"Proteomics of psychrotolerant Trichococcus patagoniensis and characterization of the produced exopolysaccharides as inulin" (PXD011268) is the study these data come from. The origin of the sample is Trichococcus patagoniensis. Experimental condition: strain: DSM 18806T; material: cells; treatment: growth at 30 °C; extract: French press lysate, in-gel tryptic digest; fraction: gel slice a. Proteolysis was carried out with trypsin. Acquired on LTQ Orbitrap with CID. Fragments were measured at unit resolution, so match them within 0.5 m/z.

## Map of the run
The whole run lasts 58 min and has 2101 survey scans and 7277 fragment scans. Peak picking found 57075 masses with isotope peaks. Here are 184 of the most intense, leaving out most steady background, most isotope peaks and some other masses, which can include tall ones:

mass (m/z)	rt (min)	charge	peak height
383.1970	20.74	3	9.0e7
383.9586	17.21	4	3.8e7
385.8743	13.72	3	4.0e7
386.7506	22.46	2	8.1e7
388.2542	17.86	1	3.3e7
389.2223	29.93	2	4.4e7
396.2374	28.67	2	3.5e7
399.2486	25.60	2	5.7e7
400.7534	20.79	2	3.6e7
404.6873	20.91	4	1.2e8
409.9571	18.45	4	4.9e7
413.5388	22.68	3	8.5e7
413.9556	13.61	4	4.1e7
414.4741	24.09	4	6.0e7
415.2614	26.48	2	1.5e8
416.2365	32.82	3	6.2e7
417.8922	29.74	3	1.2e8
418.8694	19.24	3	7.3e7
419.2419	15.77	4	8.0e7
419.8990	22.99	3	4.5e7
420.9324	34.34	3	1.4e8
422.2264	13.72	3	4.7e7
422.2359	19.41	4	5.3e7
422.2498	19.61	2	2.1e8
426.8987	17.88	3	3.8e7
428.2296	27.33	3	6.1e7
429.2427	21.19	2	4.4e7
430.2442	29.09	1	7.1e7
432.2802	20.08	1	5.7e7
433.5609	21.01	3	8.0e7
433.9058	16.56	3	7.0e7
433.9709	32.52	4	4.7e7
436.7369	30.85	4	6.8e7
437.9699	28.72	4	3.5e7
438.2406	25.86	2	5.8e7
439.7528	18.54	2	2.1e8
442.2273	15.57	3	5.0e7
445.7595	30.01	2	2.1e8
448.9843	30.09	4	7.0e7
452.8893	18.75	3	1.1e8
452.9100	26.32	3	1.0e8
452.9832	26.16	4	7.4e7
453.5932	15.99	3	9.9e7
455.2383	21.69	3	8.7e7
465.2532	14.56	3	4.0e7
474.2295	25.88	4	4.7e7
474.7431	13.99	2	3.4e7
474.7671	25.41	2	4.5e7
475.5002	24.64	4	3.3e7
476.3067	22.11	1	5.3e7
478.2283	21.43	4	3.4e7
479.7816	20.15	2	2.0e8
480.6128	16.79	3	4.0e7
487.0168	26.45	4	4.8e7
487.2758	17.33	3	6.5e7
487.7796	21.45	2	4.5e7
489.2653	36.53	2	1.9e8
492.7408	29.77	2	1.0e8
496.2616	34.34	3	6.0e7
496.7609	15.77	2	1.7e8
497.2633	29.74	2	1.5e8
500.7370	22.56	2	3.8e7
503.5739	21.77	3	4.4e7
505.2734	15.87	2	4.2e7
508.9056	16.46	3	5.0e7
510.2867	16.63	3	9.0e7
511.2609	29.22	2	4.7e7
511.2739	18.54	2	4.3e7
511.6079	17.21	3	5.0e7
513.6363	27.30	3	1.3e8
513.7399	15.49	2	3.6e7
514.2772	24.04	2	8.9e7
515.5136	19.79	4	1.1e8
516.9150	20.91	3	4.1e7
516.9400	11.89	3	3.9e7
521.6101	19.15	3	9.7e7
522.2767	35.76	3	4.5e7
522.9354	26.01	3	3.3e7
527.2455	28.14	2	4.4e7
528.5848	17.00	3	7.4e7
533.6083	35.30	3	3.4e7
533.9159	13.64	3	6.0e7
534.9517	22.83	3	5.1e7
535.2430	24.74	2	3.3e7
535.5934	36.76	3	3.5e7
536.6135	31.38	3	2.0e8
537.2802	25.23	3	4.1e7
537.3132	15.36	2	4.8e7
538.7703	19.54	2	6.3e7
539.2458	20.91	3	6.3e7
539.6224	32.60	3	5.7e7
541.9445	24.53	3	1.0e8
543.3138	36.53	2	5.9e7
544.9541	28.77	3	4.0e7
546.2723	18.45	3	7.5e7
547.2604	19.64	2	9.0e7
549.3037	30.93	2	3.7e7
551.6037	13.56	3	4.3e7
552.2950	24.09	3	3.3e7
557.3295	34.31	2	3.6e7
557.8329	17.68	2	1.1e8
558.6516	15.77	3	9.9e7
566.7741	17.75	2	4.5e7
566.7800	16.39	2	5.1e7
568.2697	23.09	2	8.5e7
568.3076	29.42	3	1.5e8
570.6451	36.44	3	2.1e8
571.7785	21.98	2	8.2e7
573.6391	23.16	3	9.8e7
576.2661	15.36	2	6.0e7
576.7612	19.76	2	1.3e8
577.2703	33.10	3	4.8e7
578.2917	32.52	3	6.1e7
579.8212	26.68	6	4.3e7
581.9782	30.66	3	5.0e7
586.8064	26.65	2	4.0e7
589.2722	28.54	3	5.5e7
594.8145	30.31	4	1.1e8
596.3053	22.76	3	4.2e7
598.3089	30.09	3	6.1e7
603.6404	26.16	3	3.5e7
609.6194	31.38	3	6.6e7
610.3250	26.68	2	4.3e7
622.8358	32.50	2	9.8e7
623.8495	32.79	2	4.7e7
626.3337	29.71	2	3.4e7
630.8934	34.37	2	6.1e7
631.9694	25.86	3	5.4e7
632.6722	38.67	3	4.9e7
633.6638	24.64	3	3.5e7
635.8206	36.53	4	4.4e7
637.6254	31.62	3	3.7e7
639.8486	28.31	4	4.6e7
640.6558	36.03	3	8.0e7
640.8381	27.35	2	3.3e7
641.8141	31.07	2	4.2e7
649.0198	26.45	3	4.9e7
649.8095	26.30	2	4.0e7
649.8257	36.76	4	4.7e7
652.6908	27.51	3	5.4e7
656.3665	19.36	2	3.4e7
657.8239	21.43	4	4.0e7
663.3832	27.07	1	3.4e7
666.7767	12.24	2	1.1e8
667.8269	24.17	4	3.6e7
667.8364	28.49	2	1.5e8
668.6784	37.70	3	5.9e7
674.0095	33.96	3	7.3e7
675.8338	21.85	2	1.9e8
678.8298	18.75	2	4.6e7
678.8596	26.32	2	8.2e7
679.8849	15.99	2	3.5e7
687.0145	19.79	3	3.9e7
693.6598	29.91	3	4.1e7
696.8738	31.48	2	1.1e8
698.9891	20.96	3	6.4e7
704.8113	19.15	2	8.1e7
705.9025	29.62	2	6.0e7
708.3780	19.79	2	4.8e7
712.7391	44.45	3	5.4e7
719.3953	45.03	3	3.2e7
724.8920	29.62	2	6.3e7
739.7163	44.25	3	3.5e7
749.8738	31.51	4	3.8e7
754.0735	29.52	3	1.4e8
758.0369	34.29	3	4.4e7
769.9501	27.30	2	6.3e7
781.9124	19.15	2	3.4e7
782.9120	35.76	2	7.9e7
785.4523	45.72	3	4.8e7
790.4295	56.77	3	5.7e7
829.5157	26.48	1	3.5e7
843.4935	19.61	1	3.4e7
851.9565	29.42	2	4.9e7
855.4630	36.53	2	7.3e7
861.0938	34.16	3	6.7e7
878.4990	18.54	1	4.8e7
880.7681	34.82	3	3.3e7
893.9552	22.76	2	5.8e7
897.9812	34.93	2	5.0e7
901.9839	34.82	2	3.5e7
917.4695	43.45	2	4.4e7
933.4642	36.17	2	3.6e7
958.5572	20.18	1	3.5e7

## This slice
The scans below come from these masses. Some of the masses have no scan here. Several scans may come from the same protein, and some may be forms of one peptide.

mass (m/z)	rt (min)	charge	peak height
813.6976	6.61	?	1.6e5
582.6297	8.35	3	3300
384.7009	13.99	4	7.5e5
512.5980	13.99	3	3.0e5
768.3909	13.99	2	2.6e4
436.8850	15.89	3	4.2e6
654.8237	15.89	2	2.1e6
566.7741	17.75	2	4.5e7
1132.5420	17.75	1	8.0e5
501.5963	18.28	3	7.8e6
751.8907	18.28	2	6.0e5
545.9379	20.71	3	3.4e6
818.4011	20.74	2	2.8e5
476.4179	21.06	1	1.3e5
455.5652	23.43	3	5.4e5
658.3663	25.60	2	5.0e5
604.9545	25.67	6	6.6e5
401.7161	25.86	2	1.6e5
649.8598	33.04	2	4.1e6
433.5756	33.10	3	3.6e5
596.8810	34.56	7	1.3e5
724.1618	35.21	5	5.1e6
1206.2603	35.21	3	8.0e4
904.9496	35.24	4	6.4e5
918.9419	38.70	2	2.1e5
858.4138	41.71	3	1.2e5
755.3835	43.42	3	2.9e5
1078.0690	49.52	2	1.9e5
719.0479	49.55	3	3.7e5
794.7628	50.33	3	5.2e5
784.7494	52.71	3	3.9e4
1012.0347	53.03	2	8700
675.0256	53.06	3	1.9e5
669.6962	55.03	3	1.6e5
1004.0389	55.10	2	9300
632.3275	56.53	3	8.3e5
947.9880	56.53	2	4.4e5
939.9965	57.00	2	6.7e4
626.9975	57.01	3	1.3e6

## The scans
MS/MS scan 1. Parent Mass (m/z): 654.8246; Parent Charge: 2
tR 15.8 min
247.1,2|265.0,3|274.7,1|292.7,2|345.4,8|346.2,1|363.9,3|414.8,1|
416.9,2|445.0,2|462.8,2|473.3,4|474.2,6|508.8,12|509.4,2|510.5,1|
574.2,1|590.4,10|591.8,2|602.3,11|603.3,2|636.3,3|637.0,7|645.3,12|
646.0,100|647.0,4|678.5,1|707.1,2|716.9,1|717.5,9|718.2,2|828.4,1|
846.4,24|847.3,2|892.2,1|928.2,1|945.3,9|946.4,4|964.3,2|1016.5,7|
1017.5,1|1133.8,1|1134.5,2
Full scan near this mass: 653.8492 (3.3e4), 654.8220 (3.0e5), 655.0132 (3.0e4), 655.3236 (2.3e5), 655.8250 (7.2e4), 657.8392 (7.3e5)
Fragment annotation: [(345.4, "y3 +GIR"), (474.2, "y4 +E"), (602.3, "y5 +K"), (717.5, "y6 +D"), (846.4, "y7 +E"), (945.3, "y8 +V"), (473.3, "y8++"), (1016.5, "y9 +A"), (508.8, "y9++"), (590.4, "y10++ +Y"), (363.9, "b3 +EYA"), (707.1, "b6 +VED"), (964.3, "b8 +KE"), (265.0, "a2"), (646.0, "precursor-H2O++"), (603.3, "y5 M+1"), (847.3, "y7 M+1"), (1017.5, "y9 M+1")]
Best candidate: EYAVEDKEGIR
Reliability: high

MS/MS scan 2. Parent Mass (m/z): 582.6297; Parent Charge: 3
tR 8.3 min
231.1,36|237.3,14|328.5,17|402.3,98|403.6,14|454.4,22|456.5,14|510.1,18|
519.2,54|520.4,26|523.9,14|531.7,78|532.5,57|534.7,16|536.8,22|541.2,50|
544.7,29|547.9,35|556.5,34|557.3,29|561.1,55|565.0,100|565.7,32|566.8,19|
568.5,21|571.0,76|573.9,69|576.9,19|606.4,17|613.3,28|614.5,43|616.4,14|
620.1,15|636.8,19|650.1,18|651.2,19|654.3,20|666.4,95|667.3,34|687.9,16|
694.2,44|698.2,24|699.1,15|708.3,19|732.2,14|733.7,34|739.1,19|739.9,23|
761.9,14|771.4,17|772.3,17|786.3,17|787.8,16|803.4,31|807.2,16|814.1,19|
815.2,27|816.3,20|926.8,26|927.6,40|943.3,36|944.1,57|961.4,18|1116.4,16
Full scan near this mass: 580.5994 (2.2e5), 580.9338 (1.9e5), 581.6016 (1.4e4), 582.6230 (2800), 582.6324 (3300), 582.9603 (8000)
Fragment annotation: [(519.2, "y5"), (666.4, "y6 +F"), (803.4, "y7 +H"), (402.3, "y7++"), (573.9, "y11++"), (739.1, "y14++ +ENS"), (943.3, "b9"), (541.2, "b10++ +H"), (614.5, "b11++ +F"), (650.1, "b12++ +A"), (786.3, "b15++ or y7-NH3"), (576.9, "precursor-H2O+++"), (667.3, "y6 M+1")]
Best candidate: IRENSSAGKHFASGER
Reliability: high

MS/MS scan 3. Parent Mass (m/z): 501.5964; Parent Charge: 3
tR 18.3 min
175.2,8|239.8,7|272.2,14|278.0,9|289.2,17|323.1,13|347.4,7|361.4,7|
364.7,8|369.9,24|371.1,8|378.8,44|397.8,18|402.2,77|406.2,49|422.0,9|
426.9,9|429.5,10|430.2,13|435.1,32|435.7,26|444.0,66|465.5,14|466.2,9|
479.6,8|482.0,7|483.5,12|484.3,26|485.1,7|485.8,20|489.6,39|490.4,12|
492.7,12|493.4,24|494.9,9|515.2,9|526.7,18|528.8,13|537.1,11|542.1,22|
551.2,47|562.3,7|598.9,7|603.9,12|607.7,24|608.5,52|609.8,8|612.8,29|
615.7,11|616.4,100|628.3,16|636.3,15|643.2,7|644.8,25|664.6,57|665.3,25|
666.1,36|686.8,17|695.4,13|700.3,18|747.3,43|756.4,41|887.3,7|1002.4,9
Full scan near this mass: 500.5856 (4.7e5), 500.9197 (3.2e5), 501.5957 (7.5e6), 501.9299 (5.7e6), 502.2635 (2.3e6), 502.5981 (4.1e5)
Fragment annotation: [(175.2, "y1 +R"), (289.2, "y2 +N"), (402.2, "y3 +I"), (616.4, "y5 +DV"), (747.3, "y6 +M"), (644.8, "y10++"), (695.4, "y11++ +T"), (628.3, "b5"), (756.4, "b6 +Q"), (378.8, "b6++"), (887.3, "b7 +M"), (444.0, "b7++"), (1002.4, "b8 +D"), (551.2, "b9++ +V"), (607.7, "b10++ +I"), (664.6, "b11++ +N"), (484.3, "y4-NH3"), (369.9, "b6-H2O++"), (492.7, "b8-H2O++"), (598.9, "b10-H2O++")]
Best candidate: LTREQQMDVINR
Reliability: high

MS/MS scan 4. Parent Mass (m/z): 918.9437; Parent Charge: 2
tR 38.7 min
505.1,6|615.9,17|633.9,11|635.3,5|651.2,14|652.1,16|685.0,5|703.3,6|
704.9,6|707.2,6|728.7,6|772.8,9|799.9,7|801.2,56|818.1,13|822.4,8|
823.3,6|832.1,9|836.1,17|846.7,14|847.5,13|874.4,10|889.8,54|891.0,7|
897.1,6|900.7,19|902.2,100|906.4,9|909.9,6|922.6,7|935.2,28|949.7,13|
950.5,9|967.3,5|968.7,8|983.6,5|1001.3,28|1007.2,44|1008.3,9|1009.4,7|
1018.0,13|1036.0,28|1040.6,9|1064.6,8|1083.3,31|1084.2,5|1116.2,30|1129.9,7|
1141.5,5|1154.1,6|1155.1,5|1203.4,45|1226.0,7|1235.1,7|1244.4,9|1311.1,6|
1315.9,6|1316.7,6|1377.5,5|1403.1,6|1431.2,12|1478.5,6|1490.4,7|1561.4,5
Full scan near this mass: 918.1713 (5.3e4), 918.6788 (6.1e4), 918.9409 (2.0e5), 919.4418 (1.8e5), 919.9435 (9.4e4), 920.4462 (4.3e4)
Fragment annotation: [(801.2, "y7"), (902.2, "y8 +T"), (1001.3, "y9 +V"), (1116.2, "y10 +D"), (1203.4, "y11 +S"), (1431.2, "y13 +DL"), (772.8, "y14++ +L"), (633.9, "b5"), (836.1, "b7 +SD"), (935.2, "b8 +V"), (1036.0, "b9 +T"), (1377.5, "b12 +PDE"), (1490.4, "b13 +L"), (1561.4, "b14 +A"), (615.9, "b5-H2O"), (818.1, "b7-H2O")]
Best candidate: EYLDLSDVTPDELAEK
Reliability: high

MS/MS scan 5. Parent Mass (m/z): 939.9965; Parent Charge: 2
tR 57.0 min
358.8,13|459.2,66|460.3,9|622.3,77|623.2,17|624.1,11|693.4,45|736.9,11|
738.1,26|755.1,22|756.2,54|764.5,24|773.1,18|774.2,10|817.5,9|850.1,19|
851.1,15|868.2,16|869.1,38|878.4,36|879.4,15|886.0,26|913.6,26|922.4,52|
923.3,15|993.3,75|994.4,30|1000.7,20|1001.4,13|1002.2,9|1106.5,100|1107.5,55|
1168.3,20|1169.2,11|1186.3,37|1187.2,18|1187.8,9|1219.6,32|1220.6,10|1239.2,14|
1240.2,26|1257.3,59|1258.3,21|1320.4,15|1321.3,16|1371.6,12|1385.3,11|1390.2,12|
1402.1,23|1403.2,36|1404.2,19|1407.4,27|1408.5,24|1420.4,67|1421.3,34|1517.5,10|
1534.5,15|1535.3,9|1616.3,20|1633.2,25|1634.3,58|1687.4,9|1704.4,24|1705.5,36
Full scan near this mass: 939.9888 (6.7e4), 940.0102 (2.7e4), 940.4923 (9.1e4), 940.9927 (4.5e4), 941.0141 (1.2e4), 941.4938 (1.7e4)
Fragment annotation: [(459.2, "y4"), (622.3, "y5 +Y"), (693.4, "y6 +A"), (764.5, "y7 +A"), (878.4, "y8 +N"), (993.3, "y9 +D"), (1106.5, "y10 +L"), (1219.6, "y11 +L"), (1320.4, "y12 +T"), (1407.4, "y13 +S"), (817.5, "y15++ +LL"), (773.1, "b7"), (1001.4, "b9 +LD"), (1420.4, "b13"), (756.2, "b7-NH3"), (1517.5, "b14-NH3"), (460.3, "y4 M+1"), (623.2, "y5 M+1"), (774.2, "b7 M+1"), (879.4, "y8 M+1"), (994.4, "y9 M+1"), (1107.5, "y10 M+1"), (1220.6, "y11 M+1"), (1408.5, "y13 M+1"), (1421.3, "b13 M+1")]
Best candidate: MNLLSTLLDNAAYNVAR
Reliability: high

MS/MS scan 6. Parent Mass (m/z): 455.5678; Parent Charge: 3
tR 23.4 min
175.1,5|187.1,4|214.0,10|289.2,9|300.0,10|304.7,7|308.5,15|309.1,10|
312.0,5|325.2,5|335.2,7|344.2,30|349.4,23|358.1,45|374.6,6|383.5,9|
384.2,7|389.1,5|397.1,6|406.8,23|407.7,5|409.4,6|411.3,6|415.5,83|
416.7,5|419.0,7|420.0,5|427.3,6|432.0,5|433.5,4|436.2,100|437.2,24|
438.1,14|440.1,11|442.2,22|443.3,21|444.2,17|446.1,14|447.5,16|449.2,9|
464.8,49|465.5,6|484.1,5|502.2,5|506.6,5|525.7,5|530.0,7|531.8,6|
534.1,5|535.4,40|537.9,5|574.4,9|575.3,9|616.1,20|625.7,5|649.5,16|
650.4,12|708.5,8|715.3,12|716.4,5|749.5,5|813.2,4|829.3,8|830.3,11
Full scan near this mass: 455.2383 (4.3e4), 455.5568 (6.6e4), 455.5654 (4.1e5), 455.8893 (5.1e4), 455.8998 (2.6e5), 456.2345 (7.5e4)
Fragment annotation: [(175.1, "y1 +R"), (289.2, "y2 +N"), (436.2, "y3 +F"), (535.4, "y4 +V"), (749.5, "y6 +VN(+0.98)"), (389.1, "b4"), (502.2, "b5 +L"), (616.1, "b6 +N"), (308.5, "b6++"), (715.3, "b7 +V"), (358.1, "b7++"), (830.3, "b8 +N(+0.98)"), (415.5, "b8++"), (349.4, "b7-H2O++"), (406.8, "b8-H2O++"), (437.2, "y3 M+1"), (716.4, "b7 M+1")]
Best candidate: GGHHLNVN(+0.98)VFNR
Reliability: medium
Next best: GGHHLNVNVFNR with an M+1 precursor - very low
The 1 Da shift has two readings: isotope or deamidation.

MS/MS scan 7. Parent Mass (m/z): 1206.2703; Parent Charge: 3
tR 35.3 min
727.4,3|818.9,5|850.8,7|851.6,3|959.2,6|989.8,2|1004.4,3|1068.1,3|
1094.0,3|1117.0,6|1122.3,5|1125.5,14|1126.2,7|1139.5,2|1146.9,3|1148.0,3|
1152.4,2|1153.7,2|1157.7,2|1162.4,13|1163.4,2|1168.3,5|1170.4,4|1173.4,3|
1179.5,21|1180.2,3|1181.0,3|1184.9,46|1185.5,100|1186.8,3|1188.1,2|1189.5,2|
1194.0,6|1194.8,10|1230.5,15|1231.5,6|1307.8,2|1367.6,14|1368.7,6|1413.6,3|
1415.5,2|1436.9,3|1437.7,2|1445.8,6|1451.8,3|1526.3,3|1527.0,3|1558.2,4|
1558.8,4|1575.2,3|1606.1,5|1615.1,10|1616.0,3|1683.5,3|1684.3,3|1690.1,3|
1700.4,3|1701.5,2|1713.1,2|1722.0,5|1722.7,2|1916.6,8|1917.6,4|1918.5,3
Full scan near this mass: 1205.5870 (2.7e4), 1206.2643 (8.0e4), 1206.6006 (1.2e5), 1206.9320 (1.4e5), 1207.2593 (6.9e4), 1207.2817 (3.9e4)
Fragment annotation: [(727.4, "y6"), (1004.4, "y8 +NY"), (1230.5, "y10 +PE"), (1367.6, "y11 +H"), (850.8, "y14++ +AM(+15.99)D"), (1451.8, "y24++"), (1189.5, "b11"), (1068.1, "b19++"), (1125.5, "b20++ +D"), (1194.0, "b21++ +H"), (1445.8, "b25++"), (1722.0, "b30++"), (1162.4, "y29-H2O+++"), (1184.9, "b21-H2O++"), (1615.1, "y27++ or b28++"), (1231.5, "y10 M+1"), (1368.7, "y11 M+1")]
Best candidate: GGHHLNVNVFNRETLLDAM(+15.99)DHPENYPQLTIR
Reliability: fairly high

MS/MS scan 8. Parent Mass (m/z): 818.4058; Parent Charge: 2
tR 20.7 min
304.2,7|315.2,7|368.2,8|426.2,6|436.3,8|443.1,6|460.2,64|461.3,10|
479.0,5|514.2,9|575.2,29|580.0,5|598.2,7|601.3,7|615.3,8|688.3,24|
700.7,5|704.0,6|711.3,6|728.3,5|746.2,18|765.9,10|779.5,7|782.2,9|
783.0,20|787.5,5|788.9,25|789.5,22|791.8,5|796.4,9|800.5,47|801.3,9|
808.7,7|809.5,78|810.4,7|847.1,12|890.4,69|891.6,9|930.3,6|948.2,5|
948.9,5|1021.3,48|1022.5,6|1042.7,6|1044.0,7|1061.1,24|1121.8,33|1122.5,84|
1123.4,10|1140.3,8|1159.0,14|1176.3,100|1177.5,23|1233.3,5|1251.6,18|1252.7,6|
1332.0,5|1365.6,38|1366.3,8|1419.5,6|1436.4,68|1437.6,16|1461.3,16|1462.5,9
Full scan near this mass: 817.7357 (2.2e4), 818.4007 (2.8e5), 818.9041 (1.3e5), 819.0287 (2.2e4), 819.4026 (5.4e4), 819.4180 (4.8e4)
Fragment annotation: [(304.2, "y2 +ER"), (460.2, "y4 +GV"), (575.2, "y5 +D"), (688.3, "y6 +L"), (789.5, "y7 +T"), (890.4, "y8 +T"), (1021.3, "y9 +M"), (1122.5, "y10 +T"), (1251.6, "y11 +E"), (1365.6, "y12 +N"), (1436.4, "y13 +A"), (783.0, "y14++ +K"), (514.2, "b5"), (615.3, "b6 +T"), (746.2, "b7 +M"), (847.1, "b8 +T"), (948.2, "b9 +T"), (1176.3, "b11 +LD"), (443.1, "y4-NH3"), (1419.5, "y13-NH3"), (368.2, "b4-NH3"), (598.2, "b6-NH3"), (728.3, "b7-H2O"), (930.3, "b9-H2O"), (809.5, "precursor-H2O++"), (461.3, "y4 M+1"), (1123.4, "y10 M+1"), (1177.5, "b11 M+1"), (1252.7, "y11 M+1"), (1437.6, "y13 M+1")]
Best candidate: AKANETMTTLDGVER
Reliability: high

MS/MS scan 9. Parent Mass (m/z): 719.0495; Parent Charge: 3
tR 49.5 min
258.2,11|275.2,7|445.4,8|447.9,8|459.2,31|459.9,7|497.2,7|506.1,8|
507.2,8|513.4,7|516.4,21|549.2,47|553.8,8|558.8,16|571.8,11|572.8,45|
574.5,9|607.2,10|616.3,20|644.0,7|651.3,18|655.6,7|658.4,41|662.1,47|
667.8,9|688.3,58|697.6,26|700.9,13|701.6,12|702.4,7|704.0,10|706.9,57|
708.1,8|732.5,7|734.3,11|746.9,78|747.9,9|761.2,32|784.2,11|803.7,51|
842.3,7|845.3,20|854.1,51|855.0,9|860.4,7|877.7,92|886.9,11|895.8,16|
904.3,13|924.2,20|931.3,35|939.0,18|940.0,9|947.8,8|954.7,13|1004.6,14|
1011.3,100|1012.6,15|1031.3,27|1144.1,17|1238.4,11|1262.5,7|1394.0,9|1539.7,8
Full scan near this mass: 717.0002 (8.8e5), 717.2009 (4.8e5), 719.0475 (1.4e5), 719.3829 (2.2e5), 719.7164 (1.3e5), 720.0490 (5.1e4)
Fragment annotation: [(447.9, "y4"), (549.2, "y5 +T"), (275.2, "y5++"), (662.1, "y6 +L"), (761.2, "y7 +V"), (924.2, "y8 +Y"), (1011.3, "y9 +S"), (506.1, "y9++"), (1238.4, "y11 +NI"), (734.3, "y13++ +TQ"), (947.8, "y18++"), (1004.6, "y19++ +L"), (688.3, "b7"), (459.2, "b9++ +TQ"), (1031.3, "b10 +N"), (516.4, "b10++"), (572.8, "b11++ +I"), (616.3, "b12++ +S"), (697.6, "b13++ +Y"), (746.9, "b14++ +V"), (803.7, "b15++ +L"), (854.1, "b16++ +T"), (644.0, "y6-H2O"), (553.8, "y10-H2O++"), (939.0, "y18-H2O++"), (507.2, "b10-H2O++"), (607.2, "b12-H2O++"), (845.3, "b16-H2O++"), (895.8, "b17-H2O++"), (931.3, "b18-H2O++")]
Best candidate: FLEGAGLTQNISYVLTTAEK
Reliability: high

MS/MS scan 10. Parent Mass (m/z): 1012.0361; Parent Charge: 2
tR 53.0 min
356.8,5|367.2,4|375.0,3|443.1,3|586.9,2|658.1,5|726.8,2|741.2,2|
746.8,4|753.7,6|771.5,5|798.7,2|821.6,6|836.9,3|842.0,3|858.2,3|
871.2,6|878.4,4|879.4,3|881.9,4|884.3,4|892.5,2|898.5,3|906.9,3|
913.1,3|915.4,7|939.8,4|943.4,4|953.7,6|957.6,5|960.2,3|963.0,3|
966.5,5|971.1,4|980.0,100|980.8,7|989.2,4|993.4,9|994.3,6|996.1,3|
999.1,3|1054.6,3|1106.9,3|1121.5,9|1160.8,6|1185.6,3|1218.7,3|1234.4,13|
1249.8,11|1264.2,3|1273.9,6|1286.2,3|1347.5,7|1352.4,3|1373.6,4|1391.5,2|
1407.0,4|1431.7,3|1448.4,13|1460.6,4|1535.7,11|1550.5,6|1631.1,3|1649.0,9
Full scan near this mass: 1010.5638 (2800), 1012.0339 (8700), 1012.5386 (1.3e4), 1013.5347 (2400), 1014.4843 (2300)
Fragment annotation: [(892.5, "y8"), (1121.5, "y10 +DN"), (1234.4, "y11 +L"), (1347.5, "y12 +L"), (1448.4, "y13 +T"), (1535.7, "y14 +S"), (1649.0, "y15 +L"), (375.0, "b3 +M(+15.99)NL"), (1550.5, "b14"), (658.1, "b6-H2O"), (884.3, "b8-H2O"), (1185.6, "b11-NH3")]
Best candidate: M(+15.99)NLLSTLLDNAAYNVARK
Reliability: high

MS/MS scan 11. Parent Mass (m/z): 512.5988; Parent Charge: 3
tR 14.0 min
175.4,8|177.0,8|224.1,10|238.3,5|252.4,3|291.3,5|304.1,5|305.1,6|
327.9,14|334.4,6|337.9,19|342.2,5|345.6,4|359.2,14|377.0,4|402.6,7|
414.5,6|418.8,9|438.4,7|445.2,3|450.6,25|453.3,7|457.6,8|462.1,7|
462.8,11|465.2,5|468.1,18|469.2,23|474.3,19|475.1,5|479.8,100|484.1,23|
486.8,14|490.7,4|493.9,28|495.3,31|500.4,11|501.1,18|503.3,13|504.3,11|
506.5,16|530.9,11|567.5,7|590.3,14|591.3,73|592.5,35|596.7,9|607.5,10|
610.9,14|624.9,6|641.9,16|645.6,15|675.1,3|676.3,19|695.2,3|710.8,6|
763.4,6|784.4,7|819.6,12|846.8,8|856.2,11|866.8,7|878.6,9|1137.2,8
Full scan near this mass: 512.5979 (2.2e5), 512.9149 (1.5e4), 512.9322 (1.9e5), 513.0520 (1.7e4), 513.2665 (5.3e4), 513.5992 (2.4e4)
Compared with scan 1, the neutral mass is about 227.14 Da heavier. Recurring here: scan 1's y4 and y10++. Moved by the same mass: that scan's b3 to 591.3 (b5 here).
Fragment annotation: [(474.3, "y4"), (359.2, "y6++ +DK"), (590.3, "y10++"), (591.3, "b5"), (345.6, "b6++ +V"), (468.1, "b8++ +ED"), (596.7, "b10++ +KE"), (624.9, "b11++ +G"), (503.3, "b4-NH3"), (475.1, "y4 M+1"), (592.5, "b5 M+1")]
Best candidate: AREYAVEDKEGIR
Reliability: high

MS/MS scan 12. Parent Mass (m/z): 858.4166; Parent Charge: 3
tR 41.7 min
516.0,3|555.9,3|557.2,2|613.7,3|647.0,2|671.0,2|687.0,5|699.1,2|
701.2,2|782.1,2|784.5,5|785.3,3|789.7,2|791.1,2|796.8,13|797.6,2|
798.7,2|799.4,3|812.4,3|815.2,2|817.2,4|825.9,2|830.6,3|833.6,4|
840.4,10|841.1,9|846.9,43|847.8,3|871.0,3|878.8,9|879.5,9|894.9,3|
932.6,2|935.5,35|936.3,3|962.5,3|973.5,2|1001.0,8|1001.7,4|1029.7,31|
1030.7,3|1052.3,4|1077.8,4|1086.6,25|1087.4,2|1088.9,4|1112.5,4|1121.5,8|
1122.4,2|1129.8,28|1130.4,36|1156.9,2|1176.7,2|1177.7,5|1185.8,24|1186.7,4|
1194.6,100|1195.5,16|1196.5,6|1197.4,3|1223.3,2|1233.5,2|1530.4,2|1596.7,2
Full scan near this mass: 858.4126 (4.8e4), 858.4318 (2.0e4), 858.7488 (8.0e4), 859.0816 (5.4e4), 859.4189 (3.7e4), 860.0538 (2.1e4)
Fragment annotation: [(1596.7, "y15"), (878.8, "y16++ +C(+57.02)"), (935.5, "y17++ +I"), (1001.0, "y18++ +M"), (1029.7, "y19++ +G"), (1086.6, "y20++ +N"), (1130.4, "y21++ +S"), (1194.6, "y22++ +E"), (796.8, "y22+++"), (516.0, "b5"), (817.2, "b8 +GMI"), (846.9, "b16-H2O++"), (1185.8, "y22-H2O++ or y22-NH3++")]
Best candidate: GQESNGMIC(+57.02)SLAELGYSESVVSKK
Reliability: fairly high

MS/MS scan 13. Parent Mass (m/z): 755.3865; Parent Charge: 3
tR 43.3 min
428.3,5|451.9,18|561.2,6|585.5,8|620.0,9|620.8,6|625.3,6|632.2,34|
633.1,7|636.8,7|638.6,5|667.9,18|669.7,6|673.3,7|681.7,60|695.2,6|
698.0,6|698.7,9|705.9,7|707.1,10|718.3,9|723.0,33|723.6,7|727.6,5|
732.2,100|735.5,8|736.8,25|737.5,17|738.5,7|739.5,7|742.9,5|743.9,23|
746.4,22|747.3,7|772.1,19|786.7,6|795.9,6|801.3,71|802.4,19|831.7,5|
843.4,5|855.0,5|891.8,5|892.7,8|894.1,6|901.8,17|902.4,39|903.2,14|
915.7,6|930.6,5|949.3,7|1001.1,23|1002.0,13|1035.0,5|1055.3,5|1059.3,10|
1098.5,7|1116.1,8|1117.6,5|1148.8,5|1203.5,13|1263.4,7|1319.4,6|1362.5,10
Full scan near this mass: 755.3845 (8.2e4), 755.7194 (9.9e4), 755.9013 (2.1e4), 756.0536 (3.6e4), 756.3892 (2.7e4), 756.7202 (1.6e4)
Relative to scan 4, the neutral mass is about 427.26 Da heavier. The peaks in common include that scan's y7, y8 and y11. Moved by the same mass: that scan's b7 to 1263.4 (b10 here), b8 to 1362.5 (b11 here).
Fragment annotation: [(801.3, "y7"), (902.4, "y8 +T"), (451.9, "y8++"), (1203.5, "y11 +SDV"), (428.3, "b3 +WLK"), (1263.4, "b10"), (632.2, "b10++"), (1362.5, "b11 +V"), (681.7, "b11++"), (732.2, "b12++ +T"), (1059.3, "b18++"), (802.4, "y7 M+1"), (903.2, "y8 M+1")]
Best candidate: WLKEYLDLSDVTPDELAEK
Reliability: fairly high

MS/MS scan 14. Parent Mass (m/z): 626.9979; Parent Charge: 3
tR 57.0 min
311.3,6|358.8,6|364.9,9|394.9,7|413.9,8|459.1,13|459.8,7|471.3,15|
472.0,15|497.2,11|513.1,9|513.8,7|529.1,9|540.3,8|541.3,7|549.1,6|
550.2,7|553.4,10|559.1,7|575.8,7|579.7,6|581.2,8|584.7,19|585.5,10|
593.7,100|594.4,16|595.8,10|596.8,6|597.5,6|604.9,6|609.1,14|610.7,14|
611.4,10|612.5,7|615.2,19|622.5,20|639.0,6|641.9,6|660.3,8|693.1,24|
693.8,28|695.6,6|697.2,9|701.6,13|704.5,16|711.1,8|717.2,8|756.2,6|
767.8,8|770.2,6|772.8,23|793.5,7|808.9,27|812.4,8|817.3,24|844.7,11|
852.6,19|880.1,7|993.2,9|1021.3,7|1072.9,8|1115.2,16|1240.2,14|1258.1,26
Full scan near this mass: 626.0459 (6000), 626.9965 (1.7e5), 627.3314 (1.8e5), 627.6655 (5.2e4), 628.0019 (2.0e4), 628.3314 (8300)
The same neutral mass as scan 5, at another charge and at about the same time. The peaks in common include scan 5's y4, y6 and y9.
Fragment annotation: [(459.1, "y4"), (693.1, "y6 +AY"), (993.2, "y9 +DNA"), (497.2, "y9++"), (610.7, "y11++ +LL"), (704.5, "y13++ +ST"), (472.0, "b4"), (559.1, "b5 +S"), (660.3, "b6 +T"), (1115.2, "b10"), (593.7, "b11++ +A"), (711.1, "b13++ +AY"), (767.8, "b14++ +N"), (852.6, "b16++ +VA"), (756.2, "b7-NH3"), (549.1, "b10-H2O++"), (584.7, "b11-H2O++"), (817.3, "y15++ or b15++")]
Best candidate: MNLLSTLLDNAAYNVAR
Reliability: high

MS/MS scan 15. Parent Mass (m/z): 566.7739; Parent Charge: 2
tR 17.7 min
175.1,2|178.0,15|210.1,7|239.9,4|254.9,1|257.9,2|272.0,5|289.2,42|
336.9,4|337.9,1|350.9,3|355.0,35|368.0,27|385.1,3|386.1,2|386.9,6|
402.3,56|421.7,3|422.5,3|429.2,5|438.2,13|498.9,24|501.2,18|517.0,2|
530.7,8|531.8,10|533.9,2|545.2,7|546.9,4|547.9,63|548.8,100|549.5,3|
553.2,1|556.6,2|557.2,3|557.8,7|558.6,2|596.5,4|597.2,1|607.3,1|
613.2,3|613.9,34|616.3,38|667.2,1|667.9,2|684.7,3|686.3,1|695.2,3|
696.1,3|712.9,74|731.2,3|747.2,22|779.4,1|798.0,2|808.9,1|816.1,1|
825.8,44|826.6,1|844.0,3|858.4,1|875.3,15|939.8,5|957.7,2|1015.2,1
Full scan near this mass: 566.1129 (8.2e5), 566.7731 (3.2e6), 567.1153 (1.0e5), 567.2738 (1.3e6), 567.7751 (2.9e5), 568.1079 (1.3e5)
Relative to scan 3, the neutral mass is about 370.23 Da lighter. The peaks in common include scan 3's y1, y2, y3, y5 and y6. Shifted by that mass: that scan's b5 to 257.9 (b2 here).
Fragment annotation: [(175.1, "y1 +R"), (289.2, "y2 +N"), (402.3, "y3 +I"), (501.2, "y4 +V"), (616.3, "y5 +D"), (747.2, "y6 +M"), (875.3, "y7 +Q"), (438.2, "y7++"), (257.9, "b2 +EQ"), (731.2, "b6"), (272.0, "y2-NH3"), (385.1, "y3-NH3"), (239.9, "b2-H2O"), (368.0, "b3-H2O"), (557.8, "precursor-H2O++")]
Best candidate: EQQMDVINR
Reliability: high

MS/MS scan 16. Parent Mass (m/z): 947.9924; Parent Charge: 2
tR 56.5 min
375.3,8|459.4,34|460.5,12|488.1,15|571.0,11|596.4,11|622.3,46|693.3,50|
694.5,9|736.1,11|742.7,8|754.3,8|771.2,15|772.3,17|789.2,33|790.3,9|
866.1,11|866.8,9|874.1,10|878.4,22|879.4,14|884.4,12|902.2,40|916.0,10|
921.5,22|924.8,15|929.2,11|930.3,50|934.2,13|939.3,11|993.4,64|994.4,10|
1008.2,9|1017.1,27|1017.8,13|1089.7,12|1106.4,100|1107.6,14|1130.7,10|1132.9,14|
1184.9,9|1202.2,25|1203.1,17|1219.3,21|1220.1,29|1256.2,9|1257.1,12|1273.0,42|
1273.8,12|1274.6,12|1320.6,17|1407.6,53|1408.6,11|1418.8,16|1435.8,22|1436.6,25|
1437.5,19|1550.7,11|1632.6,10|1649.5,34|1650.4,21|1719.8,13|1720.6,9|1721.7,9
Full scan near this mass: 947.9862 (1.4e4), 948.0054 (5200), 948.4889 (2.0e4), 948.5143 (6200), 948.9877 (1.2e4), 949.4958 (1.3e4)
Against scan 5, the neutral mass is about 15.99 Da heavier. The peaks in common include that scan's y5, y6, y8, y9, y10, y11, y12 and y13. Moved by the same mass: scan 5's b7 to 789.2, b13 to 1436.6.
Fragment annotation: [(459.4, "y4"), (622.3, "y5 +Y"), (693.3, "y6 +A"), (878.4, "y8 +NA"), (993.4, "y9 +D"), (1106.4, "y10 +L"), (1219.3, "y11 +L"), (1320.6, "y12 +T"), (1407.6, "y13 +S"), (488.1, "b4"), (789.2, "b7 +STL"), (902.2, "b8 +L"), (1436.6, "b13"), (1550.7, "b14 +N"), (1649.5, "b15 +V"), (771.2, "b7-H2O"), (772.3, "b7-NH3"), (884.4, "b8-H2O"), (1632.6, "b15-NH3"), (460.5, "y4 M+1"), (790.3, "b7 M+1"), (879.4, "y8 M+1"), (994.4, "y9 M+1"), (1107.6, "y10 M+1"), (1408.6, "y13 M+1"), (1437.5, "b13 M+1"), (1650.4, "b15 M+1")]
Best candidate: M(+15.99)NLLSTLLDNAAYNVAR
Reliability: high

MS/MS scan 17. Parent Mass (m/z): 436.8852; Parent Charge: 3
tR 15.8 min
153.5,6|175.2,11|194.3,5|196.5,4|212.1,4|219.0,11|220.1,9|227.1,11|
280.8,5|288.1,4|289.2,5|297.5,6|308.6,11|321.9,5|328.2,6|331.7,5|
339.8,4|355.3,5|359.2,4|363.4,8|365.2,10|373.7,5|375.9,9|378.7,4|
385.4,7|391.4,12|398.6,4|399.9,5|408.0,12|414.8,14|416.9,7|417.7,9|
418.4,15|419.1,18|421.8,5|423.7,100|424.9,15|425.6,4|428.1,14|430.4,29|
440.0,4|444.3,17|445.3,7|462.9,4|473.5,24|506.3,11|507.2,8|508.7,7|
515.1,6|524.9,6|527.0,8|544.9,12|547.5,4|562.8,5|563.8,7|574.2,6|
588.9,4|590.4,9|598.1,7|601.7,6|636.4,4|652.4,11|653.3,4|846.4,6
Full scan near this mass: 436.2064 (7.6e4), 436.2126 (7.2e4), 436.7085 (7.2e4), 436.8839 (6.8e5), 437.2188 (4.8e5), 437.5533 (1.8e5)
The same neutral mass as scan 1, in a different charge state and at about the same time. Shared peaks include that scan's y7, y8++, y9++ and y10++.
Fragment annotation: [(175.2, "y1 +R"), (359.2, "y6++"), (846.4, "y7 +E"), (423.7, "y7++"), (473.5, "y8++ +V"), (508.7, "y9++ +A"), (590.4, "y10++ +Y"), (418.4, "b7++"), (328.2, "y3-NH3"), (414.8, "y7-H2O++")]
Best candidate: EYAVEDKEGIR
Reliability: high

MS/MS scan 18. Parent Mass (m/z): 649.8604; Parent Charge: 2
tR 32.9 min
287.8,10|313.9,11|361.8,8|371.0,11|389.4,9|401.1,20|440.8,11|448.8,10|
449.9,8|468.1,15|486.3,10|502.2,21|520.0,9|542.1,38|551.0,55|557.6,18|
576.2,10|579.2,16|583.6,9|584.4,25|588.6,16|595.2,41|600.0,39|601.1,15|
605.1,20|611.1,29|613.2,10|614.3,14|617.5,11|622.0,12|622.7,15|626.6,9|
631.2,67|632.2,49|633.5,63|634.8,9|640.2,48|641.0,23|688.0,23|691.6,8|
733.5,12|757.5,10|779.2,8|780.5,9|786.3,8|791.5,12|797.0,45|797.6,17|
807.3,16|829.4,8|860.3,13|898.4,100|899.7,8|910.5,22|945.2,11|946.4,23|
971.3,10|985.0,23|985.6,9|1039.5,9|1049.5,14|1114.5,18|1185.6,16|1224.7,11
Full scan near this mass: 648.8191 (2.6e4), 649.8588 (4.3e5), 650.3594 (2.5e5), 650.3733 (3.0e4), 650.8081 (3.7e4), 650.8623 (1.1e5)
Fragment annotation: [(389.4, "y3 +QNK"), (502.2, "y4 +L"), (898.4, "y7 +PLW"), (985.6, "y8 +S"), (1114.5, "y9 +E"), (1185.6, "y10 +A"), (313.9, "b3 +IAE"), (401.1, "b4 +S"), (611.1, "b6 +PL"), (910.5, "b8 +WL")]
Best candidate: IAESPLWLQNK
Reliability: high

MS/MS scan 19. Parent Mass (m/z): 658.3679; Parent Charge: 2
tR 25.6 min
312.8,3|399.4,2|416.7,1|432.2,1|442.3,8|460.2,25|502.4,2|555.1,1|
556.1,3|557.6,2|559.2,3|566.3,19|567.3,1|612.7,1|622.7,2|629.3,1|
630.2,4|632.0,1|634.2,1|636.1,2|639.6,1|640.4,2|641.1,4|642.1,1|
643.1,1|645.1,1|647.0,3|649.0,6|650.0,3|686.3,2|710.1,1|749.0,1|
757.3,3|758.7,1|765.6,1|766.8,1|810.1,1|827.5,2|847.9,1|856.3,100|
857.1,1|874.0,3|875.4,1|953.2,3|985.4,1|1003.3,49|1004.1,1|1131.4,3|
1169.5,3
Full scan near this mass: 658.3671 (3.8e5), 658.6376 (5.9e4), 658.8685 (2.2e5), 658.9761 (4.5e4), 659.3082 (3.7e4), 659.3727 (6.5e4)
Fragment annotation: [(559.2, "y5"), (630.2, "y6 +A"), (856.3, "y8 +PE"), (1003.3, "y9 +F"), (1131.4, "y10 +K"), (566.3, "y10++"), (622.7, "y11++ +L"), (460.2, "b4"), (757.3, "b7 +PEA"), (1169.5, "b11"), (442.3, "b4-H2O"), (857.1, "y8 M+1"), (1004.1, "y9 M+1")]
Best candidate: ALKFPEAPVSEK
Reliability: high

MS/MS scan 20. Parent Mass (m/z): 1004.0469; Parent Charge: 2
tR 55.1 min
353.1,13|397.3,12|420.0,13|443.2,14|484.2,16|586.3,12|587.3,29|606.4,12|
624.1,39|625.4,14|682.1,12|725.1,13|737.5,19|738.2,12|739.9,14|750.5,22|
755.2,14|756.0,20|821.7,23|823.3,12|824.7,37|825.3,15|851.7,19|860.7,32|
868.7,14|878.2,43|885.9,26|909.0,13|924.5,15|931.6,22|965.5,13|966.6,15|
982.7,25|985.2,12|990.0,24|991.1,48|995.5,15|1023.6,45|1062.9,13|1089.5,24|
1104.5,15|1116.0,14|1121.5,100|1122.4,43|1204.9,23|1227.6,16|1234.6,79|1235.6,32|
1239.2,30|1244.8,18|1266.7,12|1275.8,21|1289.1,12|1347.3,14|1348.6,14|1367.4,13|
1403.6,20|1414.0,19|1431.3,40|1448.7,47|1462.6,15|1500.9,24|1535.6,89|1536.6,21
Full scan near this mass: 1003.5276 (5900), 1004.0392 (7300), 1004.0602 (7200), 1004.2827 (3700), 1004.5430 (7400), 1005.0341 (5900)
Against scan 10, this peptide measures about 15.98 Da lighter. Shared peaks include that scan's y10, y11, y13 and y14.
Fragment annotation: [(587.3, "y5"), (750.5, "y6 +Y"), (1121.5, "y10"), (1234.6, "y11 +L"), (1448.7, "y13 +TL"), (725.1, "y13++"), (1535.6, "y14 +S"), (824.7, "y15++ +L"), (1104.5, "y10-NH3"), (1403.6, "b13-NH3"), (1122.4, "y10 M+1"), (1235.6, "y11 M+1"), (1536.6, "y14 M+1")]
Best candidate: MNLLSTLLDNAAYNVARK
Reliability: high

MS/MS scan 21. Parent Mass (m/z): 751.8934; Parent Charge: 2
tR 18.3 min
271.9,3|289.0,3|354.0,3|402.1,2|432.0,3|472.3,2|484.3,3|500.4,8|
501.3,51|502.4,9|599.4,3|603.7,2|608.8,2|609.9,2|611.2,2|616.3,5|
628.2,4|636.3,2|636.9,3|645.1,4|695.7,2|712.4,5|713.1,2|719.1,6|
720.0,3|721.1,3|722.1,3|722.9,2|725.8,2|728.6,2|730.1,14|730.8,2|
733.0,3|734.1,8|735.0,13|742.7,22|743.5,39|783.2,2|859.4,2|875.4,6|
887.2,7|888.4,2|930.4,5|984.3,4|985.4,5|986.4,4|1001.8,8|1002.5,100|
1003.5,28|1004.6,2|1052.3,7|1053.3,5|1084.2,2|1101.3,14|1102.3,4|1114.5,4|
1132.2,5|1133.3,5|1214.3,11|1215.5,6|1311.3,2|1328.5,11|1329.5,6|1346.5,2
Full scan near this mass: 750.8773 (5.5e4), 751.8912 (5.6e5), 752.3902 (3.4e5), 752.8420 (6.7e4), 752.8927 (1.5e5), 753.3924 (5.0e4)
Same neutral mass as scan 3, in a different charge state and at about the same time. Recurring here: scan 3's b5, b7, b8, y2, y3 and y5.
Fragment annotation: [(289.0, "y2 +NR"), (402.1, "y3 +I"), (501.3, "y4 +V"), (616.3, "y5 +D"), (875.4, "y7 +QM"), (500.4, "b4"), (628.2, "b5 +Q"), (887.2, "b7 +QM"), (1002.5, "b8 +D"), (1101.3, "b9 +V"), (1214.3, "b10 +I"), (1328.5, "b11 +N"), (484.3, "y4-NH3"), (1114.5, "y9-H2O"), (354.0, "b3-NH3"), (611.2, "b5-NH3"), (984.3, "b8-H2O"), (472.3, "a4"), (859.4, "a7"), (742.7, "precursor-H2O++"), (888.4, "b7 M+1"), (1102.3, "b9 M+1"), (1215.5, "b10 M+1"), (1329.5, "b11 M+1")]
Best candidate: LTREQQMDVINR
Reliability: high

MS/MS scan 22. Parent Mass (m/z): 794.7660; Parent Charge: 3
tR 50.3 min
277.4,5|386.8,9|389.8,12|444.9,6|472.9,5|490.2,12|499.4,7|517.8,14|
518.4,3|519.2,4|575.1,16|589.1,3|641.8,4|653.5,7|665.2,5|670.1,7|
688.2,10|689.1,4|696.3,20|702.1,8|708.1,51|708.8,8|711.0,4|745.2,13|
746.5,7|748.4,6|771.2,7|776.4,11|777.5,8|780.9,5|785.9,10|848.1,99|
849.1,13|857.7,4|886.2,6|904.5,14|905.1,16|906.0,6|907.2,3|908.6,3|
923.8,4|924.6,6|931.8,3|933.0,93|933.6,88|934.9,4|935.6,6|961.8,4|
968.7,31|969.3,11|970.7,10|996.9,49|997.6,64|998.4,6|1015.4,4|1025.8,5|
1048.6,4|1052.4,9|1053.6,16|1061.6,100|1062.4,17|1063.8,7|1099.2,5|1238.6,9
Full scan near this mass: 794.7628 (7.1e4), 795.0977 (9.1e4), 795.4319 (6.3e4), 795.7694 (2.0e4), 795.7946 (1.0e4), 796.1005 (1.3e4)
Compared with scan 9, the neutral mass is about 227.15 Da heavier. Recurring here: that scan's b7. Moved by the same mass, divided by the ion's charge: scan 9's y5 to 776.4 (y7 here), y9 to 1238.6 (y11 here), y13++ to 848.1 (y15++ here), y18++ to 1061.6 (y20++ here).
Fragment annotation: [(776.4, "y7"), (1238.6, "y11"), (848.1, "y15++"), (904.5, "y16++ +L"), (933.0, "y17++ +G"), (968.7, "y18++ +A"), (996.9, "y19++ +G"), (1061.6, "y20++ +E"), (708.1, "y20+++"), (575.1, "b6"), (688.2, "b7 +L"), (905.1, "b17++"), (1052.4, "y20-H2O++"), (670.1, "b7-H2O"), (771.2, "b8-H2O"), (689.1, "b7 M+1")]
Best candidate: FLEGAGLTQNISYVLTTAEKAR
Reliability: fairly high

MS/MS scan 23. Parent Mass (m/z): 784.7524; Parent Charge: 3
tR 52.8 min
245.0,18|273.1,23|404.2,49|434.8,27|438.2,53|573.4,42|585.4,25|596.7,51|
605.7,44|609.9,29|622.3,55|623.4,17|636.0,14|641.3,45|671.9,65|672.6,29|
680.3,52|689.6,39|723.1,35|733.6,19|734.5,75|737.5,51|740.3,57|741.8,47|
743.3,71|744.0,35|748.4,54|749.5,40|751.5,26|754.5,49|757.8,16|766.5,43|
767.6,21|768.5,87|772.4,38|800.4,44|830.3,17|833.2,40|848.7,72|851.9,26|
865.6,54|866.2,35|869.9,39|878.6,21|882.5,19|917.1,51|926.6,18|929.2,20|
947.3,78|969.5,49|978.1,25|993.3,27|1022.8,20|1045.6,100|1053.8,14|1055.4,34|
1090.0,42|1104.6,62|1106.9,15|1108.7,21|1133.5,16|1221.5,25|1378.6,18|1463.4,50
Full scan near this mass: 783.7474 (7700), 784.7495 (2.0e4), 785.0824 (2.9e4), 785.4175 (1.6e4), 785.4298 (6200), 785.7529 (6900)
Against scan 16, the neutral mass is about 457.27 Da heavier. The peaks in common include that scan's y5, y8 and y9.
Fragment annotation: [(622.3, "y5"), (878.6, "y8 +NAA"), (993.3, "y9 +D"), (1133.5, "b10"), (680.3, "b12++ +LL"), (830.3, "b15++ +DNA"), (866.2, "b16++ +A"), (947.3, "b17++ +Y"), (1053.8, "b19++ +NV"), (1090.0, "b20++ +A"), (623.4, "y5 M+1")]
Best candidate: STLRM(+15.99)NLLSTLLDNAAYNVAR
Reliability: high

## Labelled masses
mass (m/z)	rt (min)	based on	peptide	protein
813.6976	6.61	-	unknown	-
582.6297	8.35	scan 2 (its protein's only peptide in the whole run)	IRENSSAGKHFASGER	BREX system P-loop protein BrxC (A0A2T5IHR1) (rests on one peptide)
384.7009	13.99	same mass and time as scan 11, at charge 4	AREYAVEDKEGIR	pheT
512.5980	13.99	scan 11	AREYAVEDKEGIR	pheT
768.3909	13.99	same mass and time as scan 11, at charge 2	AREYAVEDKEGIR	pheT
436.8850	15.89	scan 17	EYAVEDKEGIR	pheT
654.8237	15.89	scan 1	EYAVEDKEGIR	pheT
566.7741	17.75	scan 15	EQQMDVINR	Formate acetyltransferase (A0A2T5IKY9)
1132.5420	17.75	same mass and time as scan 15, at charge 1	EQQMDVINR	Formate acetyltransferase (A0A2T5IKY9)
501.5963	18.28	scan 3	LTREQQMDVINR	Formate acetyltransferase (A0A2T5IKY9)
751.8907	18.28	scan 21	LTREQQMDVINR	Formate acetyltransferase (A0A2T5IKY9)
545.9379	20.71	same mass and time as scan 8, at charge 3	AKANETMTTLDGVER	pheT
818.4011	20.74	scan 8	AKANETMTTLDGVER	pheT
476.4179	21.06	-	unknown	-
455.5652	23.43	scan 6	GGHHLNVN(+0.98)VFNR (uncertain)	Formate acetyltransferase (A0A2T5IKY9)
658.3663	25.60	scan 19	ALKFPEAPVSEK	pheT
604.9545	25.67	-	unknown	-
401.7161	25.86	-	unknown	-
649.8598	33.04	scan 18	IAESPLWLQNK	pheT
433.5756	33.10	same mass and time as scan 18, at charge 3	IAESPLWLQNK	pheT
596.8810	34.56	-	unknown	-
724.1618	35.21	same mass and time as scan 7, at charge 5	GGHHLNVNVFNRETLLDAM(+15.99)DHPENYPQLTIR	Formate acetyltransferase (A0A2T5IKY9)
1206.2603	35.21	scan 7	GGHHLNVNVFNRETLLDAM(+15.99)DHPENYPQLTIR	Formate acetyltransferase (A0A2T5IKY9)
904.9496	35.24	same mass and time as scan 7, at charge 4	GGHHLNVNVFNRETLLDAM(+15.99)DHPENYPQLTIR	Formate acetyltransferase (A0A2T5IKY9)
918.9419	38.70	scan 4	EYLDLSDVTPDELAEK	pheT
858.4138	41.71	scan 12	GQESNGMIC(+57.02)SLAELGYSESVVSKK	pheT
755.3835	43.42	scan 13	WLKEYLDLSDVTPDELAEK	pheT
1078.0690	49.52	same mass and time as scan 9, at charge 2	FLEGAGLTQNISYVLTTAEK	pheT
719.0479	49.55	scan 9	FLEGAGLTQNISYVLTTAEK	pheT
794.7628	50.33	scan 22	FLEGAGLTQNISYVLTTAEKAR	pheT
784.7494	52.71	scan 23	STLRM(+15.99)NLLSTLLDNAAYNVAR	pheT
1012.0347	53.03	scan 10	M(+15.99)NLLSTLLDNAAYNVARK	pheT
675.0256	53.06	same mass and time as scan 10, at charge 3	M(+15.99)NLLSTLLDNAAYNVARK	pheT
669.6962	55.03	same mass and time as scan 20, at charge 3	MNLLSTLLDNAAYNVARK	pheT
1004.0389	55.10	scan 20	MNLLSTLLDNAAYNVARK	pheT
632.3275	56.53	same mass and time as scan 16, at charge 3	M(+15.99)NLLSTLLDNAAYNVAR	pheT
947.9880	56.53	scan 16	M(+15.99)NLLSTLLDNAAYNVAR	pheT
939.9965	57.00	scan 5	MNLLSTLLDNAAYNVAR	pheT
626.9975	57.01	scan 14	MNLLSTLLDNAAYNVAR	pheT

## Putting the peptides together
- Scans 1, 4, 5, 8, 9, 10, 11, 12, 13, 14, 16, 17, 18, 19, 20, 22 and 23: 13 peptides of Phenylalanine--tRNA ligase beta subunit (pheT, A0A2T5IKM8). These scans cover residues 7-25, 113-136, 193-204, 235-245, 290-304, 509-541 and 551-572 of its 804 residues.
- Scans 3, 6, 7, 15 and 21: 4 peptides of Formate acetyltransferase (C8U37_10827, A0A2T5IKY9). These scans cover residues 684-714 and 725-736 of its 742 residues.